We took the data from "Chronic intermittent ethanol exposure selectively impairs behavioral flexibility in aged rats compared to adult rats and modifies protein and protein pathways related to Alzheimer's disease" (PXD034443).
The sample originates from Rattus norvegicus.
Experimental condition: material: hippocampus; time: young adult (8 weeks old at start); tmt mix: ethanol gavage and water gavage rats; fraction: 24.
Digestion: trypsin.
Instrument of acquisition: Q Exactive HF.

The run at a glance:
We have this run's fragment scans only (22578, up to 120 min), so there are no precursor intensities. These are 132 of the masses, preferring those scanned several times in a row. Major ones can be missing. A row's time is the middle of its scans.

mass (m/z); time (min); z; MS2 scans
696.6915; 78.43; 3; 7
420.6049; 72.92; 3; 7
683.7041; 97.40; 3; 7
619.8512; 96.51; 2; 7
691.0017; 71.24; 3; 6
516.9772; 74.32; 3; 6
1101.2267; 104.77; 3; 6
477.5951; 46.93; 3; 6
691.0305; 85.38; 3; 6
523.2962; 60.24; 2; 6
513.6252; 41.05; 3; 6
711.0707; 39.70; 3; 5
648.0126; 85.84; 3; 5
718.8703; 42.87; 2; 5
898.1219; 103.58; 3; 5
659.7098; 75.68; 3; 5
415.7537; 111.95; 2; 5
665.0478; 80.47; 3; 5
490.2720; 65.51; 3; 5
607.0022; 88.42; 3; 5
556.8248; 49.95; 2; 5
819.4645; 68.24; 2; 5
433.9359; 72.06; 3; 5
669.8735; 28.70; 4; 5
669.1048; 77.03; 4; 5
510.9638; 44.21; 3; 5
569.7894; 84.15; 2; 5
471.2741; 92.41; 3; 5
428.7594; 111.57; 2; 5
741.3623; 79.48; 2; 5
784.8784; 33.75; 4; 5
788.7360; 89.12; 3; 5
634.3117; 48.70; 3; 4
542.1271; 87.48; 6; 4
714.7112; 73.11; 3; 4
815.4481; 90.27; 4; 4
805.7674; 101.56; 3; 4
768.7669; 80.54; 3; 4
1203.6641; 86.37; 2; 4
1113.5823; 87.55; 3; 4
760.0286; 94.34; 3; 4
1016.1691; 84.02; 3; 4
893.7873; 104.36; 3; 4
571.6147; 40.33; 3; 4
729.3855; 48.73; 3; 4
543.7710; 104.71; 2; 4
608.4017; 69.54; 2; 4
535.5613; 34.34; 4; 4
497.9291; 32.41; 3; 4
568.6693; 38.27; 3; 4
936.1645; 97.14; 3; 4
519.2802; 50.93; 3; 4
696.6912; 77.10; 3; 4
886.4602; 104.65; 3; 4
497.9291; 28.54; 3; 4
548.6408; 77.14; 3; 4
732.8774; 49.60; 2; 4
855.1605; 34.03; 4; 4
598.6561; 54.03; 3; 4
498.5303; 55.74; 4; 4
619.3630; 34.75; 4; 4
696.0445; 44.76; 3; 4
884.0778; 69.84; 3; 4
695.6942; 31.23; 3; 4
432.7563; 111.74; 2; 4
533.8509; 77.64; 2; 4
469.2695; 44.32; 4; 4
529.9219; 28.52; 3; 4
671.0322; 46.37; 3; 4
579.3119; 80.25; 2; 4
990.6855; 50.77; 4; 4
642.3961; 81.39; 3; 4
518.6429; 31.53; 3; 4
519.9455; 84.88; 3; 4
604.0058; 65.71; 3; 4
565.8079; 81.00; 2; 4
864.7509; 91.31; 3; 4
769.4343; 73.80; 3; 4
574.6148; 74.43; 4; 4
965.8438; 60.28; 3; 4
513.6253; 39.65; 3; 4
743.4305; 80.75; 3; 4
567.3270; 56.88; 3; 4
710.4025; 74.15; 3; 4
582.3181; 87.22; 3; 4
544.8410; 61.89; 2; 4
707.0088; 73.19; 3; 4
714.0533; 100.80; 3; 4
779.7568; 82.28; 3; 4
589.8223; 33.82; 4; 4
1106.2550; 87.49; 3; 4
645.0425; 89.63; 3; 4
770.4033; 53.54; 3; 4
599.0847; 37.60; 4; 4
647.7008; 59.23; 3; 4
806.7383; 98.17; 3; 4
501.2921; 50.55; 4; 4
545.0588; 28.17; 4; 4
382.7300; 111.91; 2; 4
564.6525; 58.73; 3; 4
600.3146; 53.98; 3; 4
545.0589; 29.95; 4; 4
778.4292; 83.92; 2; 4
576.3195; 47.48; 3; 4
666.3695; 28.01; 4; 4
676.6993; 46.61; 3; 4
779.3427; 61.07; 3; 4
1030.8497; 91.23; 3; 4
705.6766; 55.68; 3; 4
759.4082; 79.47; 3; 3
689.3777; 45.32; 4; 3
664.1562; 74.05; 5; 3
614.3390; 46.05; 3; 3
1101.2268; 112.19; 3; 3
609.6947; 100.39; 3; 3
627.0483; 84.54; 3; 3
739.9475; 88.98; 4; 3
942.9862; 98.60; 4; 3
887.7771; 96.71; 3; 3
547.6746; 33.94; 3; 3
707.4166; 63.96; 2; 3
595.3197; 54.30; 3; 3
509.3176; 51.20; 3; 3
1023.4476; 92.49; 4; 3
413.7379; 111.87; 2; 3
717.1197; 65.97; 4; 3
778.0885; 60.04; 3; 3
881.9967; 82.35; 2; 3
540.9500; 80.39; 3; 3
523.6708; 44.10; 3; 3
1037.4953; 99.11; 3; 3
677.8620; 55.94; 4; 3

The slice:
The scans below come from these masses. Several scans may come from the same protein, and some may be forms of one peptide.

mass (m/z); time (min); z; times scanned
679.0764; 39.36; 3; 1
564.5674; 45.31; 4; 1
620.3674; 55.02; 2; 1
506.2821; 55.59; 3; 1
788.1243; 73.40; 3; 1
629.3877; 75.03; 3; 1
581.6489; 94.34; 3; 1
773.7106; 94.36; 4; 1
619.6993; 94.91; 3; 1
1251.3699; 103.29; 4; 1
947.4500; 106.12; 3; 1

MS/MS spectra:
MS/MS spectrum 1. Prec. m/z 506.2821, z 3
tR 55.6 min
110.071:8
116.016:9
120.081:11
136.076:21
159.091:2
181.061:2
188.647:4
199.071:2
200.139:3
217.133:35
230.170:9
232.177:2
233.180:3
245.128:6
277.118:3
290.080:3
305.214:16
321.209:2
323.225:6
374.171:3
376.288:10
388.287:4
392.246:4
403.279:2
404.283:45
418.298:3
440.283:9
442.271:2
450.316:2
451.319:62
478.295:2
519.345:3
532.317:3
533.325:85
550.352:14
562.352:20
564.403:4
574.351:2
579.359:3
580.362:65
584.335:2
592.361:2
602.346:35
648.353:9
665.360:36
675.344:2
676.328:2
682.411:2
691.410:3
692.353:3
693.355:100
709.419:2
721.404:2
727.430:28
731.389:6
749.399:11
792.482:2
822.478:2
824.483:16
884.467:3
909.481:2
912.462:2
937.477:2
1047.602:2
Sequences that fit:
1. (tmtpro)-VEC(cam)PFEK(tmtpro) - 99%
Protein: RasGEF domain family, member 1A (Rasgef1a, A0ABK0LHK1)
Peaks accounted for: y1 at 451.319; y2 at 580.362; y3 at 727.430; y4 at 824.483; b1 at 404.283; b2 at 533.325; b3 at 693.355; b5 at 937.477; y2-H2O at 562.352; y3-H2O at 709.419; b3-H2O at 675.344; a1 at 376.288; a3 at 665.360; a5 at 909.481; int(PF-CO) at 217.133; int(PF) at 245.128; int(FE) at 277.118; int(EC(cam)) at 290.080; int(PFE) at 374.171; imm. F at 120.081; intact tag at 305.214

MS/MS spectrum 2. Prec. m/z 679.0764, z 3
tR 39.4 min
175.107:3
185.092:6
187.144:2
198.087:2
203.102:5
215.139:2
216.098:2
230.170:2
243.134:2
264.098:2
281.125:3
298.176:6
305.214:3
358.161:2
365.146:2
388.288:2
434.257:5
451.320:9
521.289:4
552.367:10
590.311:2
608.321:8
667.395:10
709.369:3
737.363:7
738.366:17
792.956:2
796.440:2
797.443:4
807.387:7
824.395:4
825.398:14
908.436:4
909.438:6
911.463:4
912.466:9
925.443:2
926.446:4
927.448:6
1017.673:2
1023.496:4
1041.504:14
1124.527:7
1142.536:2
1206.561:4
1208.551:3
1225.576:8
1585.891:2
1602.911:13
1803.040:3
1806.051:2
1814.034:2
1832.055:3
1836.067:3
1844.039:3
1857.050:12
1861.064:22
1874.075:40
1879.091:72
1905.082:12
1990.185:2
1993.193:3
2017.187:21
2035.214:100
Sequences that fit:
1. (tmtpro)-EGIREETVPLRK(tmtpro) - 90%
Protein: Proteasome subunit beta type-1 (Psmb1, P18421)
Peaks accounted for: y1 at 451.320; y6 at 1017.673; b1 at 434.257; b11^2+ at 792.956; prec at 2035.214; intact tag at 305.214

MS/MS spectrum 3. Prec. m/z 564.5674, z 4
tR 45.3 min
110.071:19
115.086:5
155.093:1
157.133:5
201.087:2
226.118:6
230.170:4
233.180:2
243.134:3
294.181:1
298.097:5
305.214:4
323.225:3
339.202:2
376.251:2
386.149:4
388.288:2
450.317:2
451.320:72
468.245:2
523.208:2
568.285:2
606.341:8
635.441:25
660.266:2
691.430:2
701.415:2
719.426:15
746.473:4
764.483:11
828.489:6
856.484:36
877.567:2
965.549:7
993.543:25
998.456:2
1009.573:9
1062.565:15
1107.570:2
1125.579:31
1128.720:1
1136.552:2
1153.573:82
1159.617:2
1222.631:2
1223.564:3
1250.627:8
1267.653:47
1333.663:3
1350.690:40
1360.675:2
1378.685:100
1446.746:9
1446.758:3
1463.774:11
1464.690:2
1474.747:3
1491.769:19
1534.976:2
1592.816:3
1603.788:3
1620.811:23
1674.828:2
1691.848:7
Sequences that fit:
1. (tmtpro)-AETLHHC(cam)PQLEALK(tmtpro) - 99%
Protein: Huntingtin-associated protein 1 (Hap1, P54256)
Peaks accounted for: y1 at 451.320; y3 at 635.441; y4 at 764.483; y5 at 877.567; b1 at 376.251; b3 at 606.341; b4 at 719.426; b5 at 856.484; b6 at 993.543; b7 at 1153.573; b8 at 1250.627; b9 at 1378.685; b10 at 1491.769; b11 at 1620.811; b12 at 1691.848; y4-H2O at 746.473; b4-H2O at 701.415; b7-H2O^2+ at 568.285; b9-H2O at 1360.675; b10-NH3 at 1474.747; b11-NH3 at 1603.788; b12-NH3 at 1674.828; a4 at 691.430; a5 at 828.489; a6 at 965.549; a7 at 1125.579; a8 at 1222.631; a9 at 1350.690; a10 at 1463.774; a11 at 1592.816; int(EA) at 201.087; int(PQ) at 226.118; int(LE) at 243.134; int(HC(cam)) at 298.097; int(PQL) at 339.202; int(C(cam)PQ) at 386.149; int(PQLE) at 468.245; int(HC(cam)PQ) at 523.208; imm. H at 110.071; intact tag at 305.214

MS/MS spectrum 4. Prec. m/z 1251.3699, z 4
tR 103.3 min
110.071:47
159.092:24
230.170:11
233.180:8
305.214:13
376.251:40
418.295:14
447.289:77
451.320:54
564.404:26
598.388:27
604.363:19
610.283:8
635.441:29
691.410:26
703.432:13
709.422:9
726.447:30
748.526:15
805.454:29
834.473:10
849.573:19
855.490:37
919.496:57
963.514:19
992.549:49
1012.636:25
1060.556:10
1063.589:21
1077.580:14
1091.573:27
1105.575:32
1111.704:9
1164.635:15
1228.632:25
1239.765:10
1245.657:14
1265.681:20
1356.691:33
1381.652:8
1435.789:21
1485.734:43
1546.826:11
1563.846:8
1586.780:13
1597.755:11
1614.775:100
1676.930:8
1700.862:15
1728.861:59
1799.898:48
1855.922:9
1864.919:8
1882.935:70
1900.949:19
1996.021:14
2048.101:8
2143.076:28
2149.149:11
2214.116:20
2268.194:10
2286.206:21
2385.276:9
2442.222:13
Sequences that fit:
1. (tmtpro)-AAPFNNWM(ox)EGAM(ox)EDLQDTFIVHTIEEIQGLTTAHEQFK(tmtpro) - 99%
Protein: Alpha-actinin-1 (Actn1, Q9Z1P2)
Peaks accounted for: y1 at 451.320; y2 at 598.388; y3 at 726.447; y4 at 855.490; y5 at 992.549; y6 at 1063.589; y7 at 1164.635; y8 at 1265.681; y10 at 1435.789; y11 at 1563.846; y12 at 1676.930; y15 at 2048.101; y16 at 2149.149; y17 at 2286.206; y18 at 2385.276; b1 at 376.251; b2 at 447.289; b4 at 691.410; b5 at 805.454; b6 at 919.496; b7 at 1105.575; b9 at 1381.652; y3-NH3 at 709.422; y11-NH3 at 1546.826; y17-H2O at 2268.194; a7 at 1077.580; imm. H at 110.071; imm. W at 159.092; intact tag at 305.214

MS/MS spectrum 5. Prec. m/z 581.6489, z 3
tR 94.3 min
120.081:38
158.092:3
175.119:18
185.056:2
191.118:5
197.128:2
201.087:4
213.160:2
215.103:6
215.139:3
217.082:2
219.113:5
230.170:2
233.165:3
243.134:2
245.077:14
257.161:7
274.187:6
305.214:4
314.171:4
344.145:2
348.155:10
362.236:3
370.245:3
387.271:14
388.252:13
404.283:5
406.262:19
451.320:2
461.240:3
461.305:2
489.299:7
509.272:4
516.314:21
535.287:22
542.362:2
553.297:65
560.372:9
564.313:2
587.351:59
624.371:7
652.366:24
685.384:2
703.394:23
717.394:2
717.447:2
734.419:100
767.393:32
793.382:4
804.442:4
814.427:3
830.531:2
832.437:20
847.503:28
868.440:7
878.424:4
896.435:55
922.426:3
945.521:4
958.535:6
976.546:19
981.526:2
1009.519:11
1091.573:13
Sequences that fit:
1. (tmtpro)-TM(ox)VDELFAEIVR - 99%
Protein: Ras-related protein Rap-2 (Rap2a, A0ABK0M907)
Peaks accounted for: y1 at 175.119; y2 at 274.187; y3 at 387.271; y4 at 516.314; y5 at 587.351; y6 at 734.419; y7 at 847.503; y8 at 976.546; y9 at 1091.573; b1 at 406.262; b2 at 553.297; b3 at 652.366; b4 at 767.393; b5 at 896.435; b6 at 1009.519; y1-NH3 at 158.092; y2-NH3 at 257.161; y3-NH3 at 370.245; y6-NH3 at 717.394; y8-H2O at 958.535; b2-CH4SO at 489.299; b2-H2O at 535.287; b4-CH4SO at 703.394; b5-CH4SO at 832.437; b5-H2O at 878.424; b6-CH4SO at 945.521; a3 at 624.371; a5 at 868.440; a6 at 981.526; int(FA-CO) at 191.118; int(AE) at 201.087; int(IV) at 213.160; int(VD) at 215.103; int(EL-CO) at 215.139; int(DE-CO) at 217.082; int(FA) at 219.113; int(EL) at 243.134; int(DE) at 245.077; int(AEI) at 314.171; int(VDE) at 344.145; int(FAE) at 348.155; int(ELFA) at 461.240; imm. F at 120.081; intact tag at 305.214

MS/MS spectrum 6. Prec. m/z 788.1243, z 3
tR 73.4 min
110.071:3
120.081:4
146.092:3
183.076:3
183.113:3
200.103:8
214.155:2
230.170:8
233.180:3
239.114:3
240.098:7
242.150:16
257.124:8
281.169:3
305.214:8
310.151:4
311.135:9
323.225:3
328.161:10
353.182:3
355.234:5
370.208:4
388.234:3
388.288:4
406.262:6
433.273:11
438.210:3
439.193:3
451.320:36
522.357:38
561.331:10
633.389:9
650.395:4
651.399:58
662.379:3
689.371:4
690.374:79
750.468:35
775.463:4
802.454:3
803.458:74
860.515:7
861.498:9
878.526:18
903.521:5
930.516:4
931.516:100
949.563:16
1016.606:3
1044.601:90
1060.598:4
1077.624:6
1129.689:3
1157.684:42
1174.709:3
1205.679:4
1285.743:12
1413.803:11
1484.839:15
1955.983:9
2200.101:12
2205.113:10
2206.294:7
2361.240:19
Sequences that fit:
1. (tmtpro)-QQEIQLLQQAQVEAK(tmtpro) - 99%
Protein: a variant or close relative of RIMS-binding protein 2 (Rimbp2, Q9JIR1)
Peaks accounted for: y1 at 451.320; y2 at 522.357; y3 at 651.399; y4 at 750.468; y5 at 878.526; y6 at 949.563; y7 at 1077.624; y8 at 1205.679; b1 at 433.273; b2 at 561.331; b3 at 690.374; b4 at 803.458; b5 at 931.516; b6 at 1044.601; b7 at 1157.684; b8 at 1285.743; b9 at 1413.803; b10 at 1484.839; y3-H2O at 633.389; y5-H2O at 860.515; y5-NH3 at 861.498; y7-NH3 at 1060.598; a3 at 662.379; a4 at 775.463; a5 at 903.521; a6 at 1016.606; a7 at 1129.689; int(QA) at 200.103; int(IQ-CO) at 214.155; int(IQ) at 242.150; int(QQ) at 257.124; int(QQA) at 328.161; int(IQL) at 355.234; int(LQQ) at 370.208; intact tag at 305.214

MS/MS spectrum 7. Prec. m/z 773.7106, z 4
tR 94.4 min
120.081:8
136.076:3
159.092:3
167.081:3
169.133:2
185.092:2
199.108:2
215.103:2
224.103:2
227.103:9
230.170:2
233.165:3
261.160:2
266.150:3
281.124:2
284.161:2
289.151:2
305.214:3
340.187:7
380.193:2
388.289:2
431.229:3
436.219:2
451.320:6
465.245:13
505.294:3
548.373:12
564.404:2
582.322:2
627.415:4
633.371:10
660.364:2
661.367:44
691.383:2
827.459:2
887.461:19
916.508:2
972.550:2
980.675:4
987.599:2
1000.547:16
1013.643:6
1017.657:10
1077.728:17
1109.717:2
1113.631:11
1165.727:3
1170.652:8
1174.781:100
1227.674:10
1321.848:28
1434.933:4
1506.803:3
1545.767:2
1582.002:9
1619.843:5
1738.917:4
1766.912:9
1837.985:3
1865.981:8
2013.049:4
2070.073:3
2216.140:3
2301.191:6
Sequences that fit:
1. (tmtpro)-C(cam)PVPELLGGPSVFIFPPK(tmtpro)PK(tmtpro) - 99%
Protein: Ig gamma-2B chain C region (Igh-1a, P20761)
Peaks accounted for: y1 at 451.320; y2 at 548.373; y3 at 980.675; y4 at 1077.728; y5 at 1174.781; y6 at 1321.848; y7 at 1434.933; y8 at 1582.002; b1 at 465.245; b3 at 661.367; b5 at 887.461; b6 at 1000.547; b7 at 1113.631; b8 at 1170.652; b9 at 1227.674; a3 at 633.371; a6 at 972.550; int(PS-H2O) at 167.081; int(PS) at 185.092; int(PE-CO) at 199.108; int(PE) at 227.103; int(FI-CO) at 233.165; int(FI) at 261.160; int(PSV-H2O) at 266.150; int(PSV) at 284.161; int(PEL) at 340.187; int(PSVF) at 431.229; int(PPK(tmtpro)) at 627.415; int(PSVFIF) at 691.383; imm. F at 120.081; intact tag at 305.214

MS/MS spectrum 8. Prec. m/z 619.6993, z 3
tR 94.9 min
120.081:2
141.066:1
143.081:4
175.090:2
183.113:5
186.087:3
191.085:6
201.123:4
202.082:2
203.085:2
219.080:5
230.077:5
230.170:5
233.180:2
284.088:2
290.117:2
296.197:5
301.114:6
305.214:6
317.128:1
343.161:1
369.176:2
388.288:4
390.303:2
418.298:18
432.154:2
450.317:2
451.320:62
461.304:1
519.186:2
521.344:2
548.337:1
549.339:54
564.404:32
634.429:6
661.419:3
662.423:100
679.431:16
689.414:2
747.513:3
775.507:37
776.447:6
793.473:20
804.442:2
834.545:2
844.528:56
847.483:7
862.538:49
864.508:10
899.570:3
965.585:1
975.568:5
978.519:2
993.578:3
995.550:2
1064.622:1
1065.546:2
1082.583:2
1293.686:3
Sequences that fit:
1. (tmtpro)-LMLISMANDLK(tmtpro) - 99%
Protein: Dehydrogenase/reductase 7 (Dhrs7, D4A0T8)
Peaks accounted for: y1 at 451.320; y2 at 564.404; y3 at 679.431; y4 at 793.473; y5 at 864.508; y6 at 995.550; y7 at 1082.583; b1 at 418.298; b2 at 549.339; b3 at 662.423; b4 at 775.507; b5 at 862.538; b6 at 993.578; b7 at 1064.622; b9 at 1293.686; y3-H2O at 661.419; y4-NH3 at 776.447; y5-NH3 at 847.483; y6-NH3 at 978.519; y7-NH3 at 1065.546; b5-H2O at 844.528; b6-H2O at 975.568; a1 at 390.303; a2 at 521.344; a3 at 634.429; a4 at 747.513; a5 at 834.545; a6 at 965.585; int(MA-CO) at 175.090; int(IS-H2O) at 183.113; int(AN) at 186.087; int(SM-CO) at 191.085; int(IS) at 201.123; int(ND-CO) at 202.082; int(MA) at 203.085; int(SM) at 219.080; int(ND) at 230.077; int(SMA) at 290.117; int(AND) at 301.114; int(MAN) at 317.128; int(NDL) at 343.161; int(MAND) at 432.154; intact tag at 305.214

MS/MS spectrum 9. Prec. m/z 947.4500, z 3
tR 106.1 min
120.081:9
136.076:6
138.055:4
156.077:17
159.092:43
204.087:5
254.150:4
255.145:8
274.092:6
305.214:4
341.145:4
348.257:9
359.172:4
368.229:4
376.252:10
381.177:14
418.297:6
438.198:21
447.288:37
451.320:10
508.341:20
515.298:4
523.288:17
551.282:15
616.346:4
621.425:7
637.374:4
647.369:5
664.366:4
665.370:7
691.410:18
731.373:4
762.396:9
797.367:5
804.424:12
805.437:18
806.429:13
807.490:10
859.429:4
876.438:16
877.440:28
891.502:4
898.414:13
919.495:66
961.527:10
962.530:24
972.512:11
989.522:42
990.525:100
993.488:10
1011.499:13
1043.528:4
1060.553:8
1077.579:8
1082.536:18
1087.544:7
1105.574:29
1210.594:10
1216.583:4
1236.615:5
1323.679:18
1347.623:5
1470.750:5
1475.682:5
Compared with scan 4, this peptide measures about 2162.12 Da lighter. The peaks in common include scan 4's b1, b2, b4, b6 and b7.
Sequences that fit:
1. (tmtpro)-AAPFNNWMEGAMEDLQDTFIVH - 99%
Protein: Alpha-actinin-1 (Actn1, Q9Z1P2)
Peaks accounted for: y1 at 156.077; y2 at 255.145; y3 at 368.229; y4 at 515.298; y5 at 616.346; y6 at 731.373; y7 at 859.429; y8 at 972.512; y9 at 1087.544; y10 at 1216.583; y11 at 1347.623; y13 at 1475.682; b1 at 376.252; b2 at 447.288; b4 at 691.410; b6 at 919.495; b7 at 1105.574; b8 at 1236.615; a1 at 348.257; a6 at 891.502; a7 at 1077.579; int(PFN) at 359.172; imm. F at 120.081; imm. W at 159.092; intact tag at 305.214

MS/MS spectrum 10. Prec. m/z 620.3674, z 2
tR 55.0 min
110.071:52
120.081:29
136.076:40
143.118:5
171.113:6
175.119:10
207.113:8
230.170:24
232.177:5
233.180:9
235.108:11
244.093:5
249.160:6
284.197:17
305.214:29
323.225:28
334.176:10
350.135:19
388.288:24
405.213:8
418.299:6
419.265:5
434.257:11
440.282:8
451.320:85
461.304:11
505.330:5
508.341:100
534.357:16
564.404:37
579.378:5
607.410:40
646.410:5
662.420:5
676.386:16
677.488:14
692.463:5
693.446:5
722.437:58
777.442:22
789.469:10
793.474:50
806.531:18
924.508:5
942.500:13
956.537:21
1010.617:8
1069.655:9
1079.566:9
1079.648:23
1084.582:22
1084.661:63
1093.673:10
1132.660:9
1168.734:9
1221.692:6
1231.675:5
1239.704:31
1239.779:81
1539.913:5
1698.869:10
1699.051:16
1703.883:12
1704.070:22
Sequences that fit:
1. LGIYADVGK(tmtpro) - 99%
Protein: Alpha-galactosidase (Gla, A0ABK0LNX9)
Peaks accounted for: y1 at 451.320; y2 at 508.341; y3 at 607.410; y4 at 722.437; y5 at 793.474; y6 at 956.537; b2 at 171.113; b3 at 284.197; a2 at 143.118; int(GIY) at 334.176; int(YAD) at 350.135; int(GIYA) at 405.213; imm. Y at 136.076; intact tag at 305.214

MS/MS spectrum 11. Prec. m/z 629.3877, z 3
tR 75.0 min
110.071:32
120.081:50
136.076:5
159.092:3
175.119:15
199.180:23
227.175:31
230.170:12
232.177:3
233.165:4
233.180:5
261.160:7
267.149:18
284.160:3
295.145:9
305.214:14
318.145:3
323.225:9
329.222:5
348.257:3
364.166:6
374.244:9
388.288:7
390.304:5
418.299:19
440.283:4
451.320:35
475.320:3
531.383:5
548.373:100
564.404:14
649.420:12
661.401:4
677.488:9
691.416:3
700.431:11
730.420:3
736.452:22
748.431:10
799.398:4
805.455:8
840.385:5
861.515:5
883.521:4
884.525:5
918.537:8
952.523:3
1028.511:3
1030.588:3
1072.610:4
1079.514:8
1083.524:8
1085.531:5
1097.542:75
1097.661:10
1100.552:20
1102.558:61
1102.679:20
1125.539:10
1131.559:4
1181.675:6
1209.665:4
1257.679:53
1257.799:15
Sequences that fit:
1. (tmtpro)-LGWSIGPGHLIK(tmtpro) - 99%
Protein: Kynurenine--oxoglutarate transaminase 3 (Kyat3, Q58FK9)
Peaks accounted for: y1 at 451.320; y2 at 564.404; y3 at 677.488; b1 at 418.299; b2 at 475.320; b3 at 661.401; b4 at 748.431; b5 at 861.515; b6 at 918.537; b8 at 1072.610; b9 at 1209.665; b4-H2O at 730.420; a1 at 390.304; a9 at 1181.675; imm. H at 110.071; imm. W at 159.092; intact tag at 305.214

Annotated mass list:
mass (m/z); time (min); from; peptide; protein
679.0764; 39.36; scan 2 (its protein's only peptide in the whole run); (tmtpro)-EGIREETVPLRK(tmtpro); Psmb1 (rests on one peptide)
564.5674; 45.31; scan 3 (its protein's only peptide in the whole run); (tmtpro)-AETLHHC(cam)PQLEALK(tmtpro); Hap1 (rests on one peptide)
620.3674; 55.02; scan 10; LGIYADVGK(tmtpro); Gla
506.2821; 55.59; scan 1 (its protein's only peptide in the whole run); (tmtpro)-VEC(cam)PFEK(tmtpro); Rasgef1a (rests on one peptide)
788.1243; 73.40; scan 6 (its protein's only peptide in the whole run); (tmtpro)-QQEIQLLQQAQVEAK(tmtpro); a variant or close relative of Rimbp2 (rests on one peptide)
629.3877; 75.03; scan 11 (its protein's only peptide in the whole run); (tmtpro)-LGWSIGPGHLIK(tmtpro); Kyat3 (rests on one peptide)
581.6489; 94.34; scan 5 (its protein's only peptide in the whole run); (tmtpro)-TM(ox)VDELFAEIVR; Rap2a (rests on one peptide)
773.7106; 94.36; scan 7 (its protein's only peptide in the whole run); (tmtpro)-C(cam)PVPELLGGPSVFIFPPK(tmtpro)PK(tmtpro); Igh-1a (rests on one peptide)
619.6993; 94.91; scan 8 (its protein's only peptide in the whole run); (tmtpro)-LMLISMANDLK(tmtpro); Dhrs7 (rests on one peptide)
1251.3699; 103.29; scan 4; (tmtpro)-AAPFNNWM(ox)EGAM(ox)EDLQDTFIVHTIEEIQGLTTAHEQFK(tmtpro); Actn1
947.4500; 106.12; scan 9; (tmtpro)-AAPFNNWMEGAMEDLQDTFIVH; Actn1

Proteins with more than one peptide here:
- Scans 4 and 9: 2 peptides of Alpha-actinin-1 (Actn1, Q9Z1P2). These scans cover residues 518-555 of its 892 residues.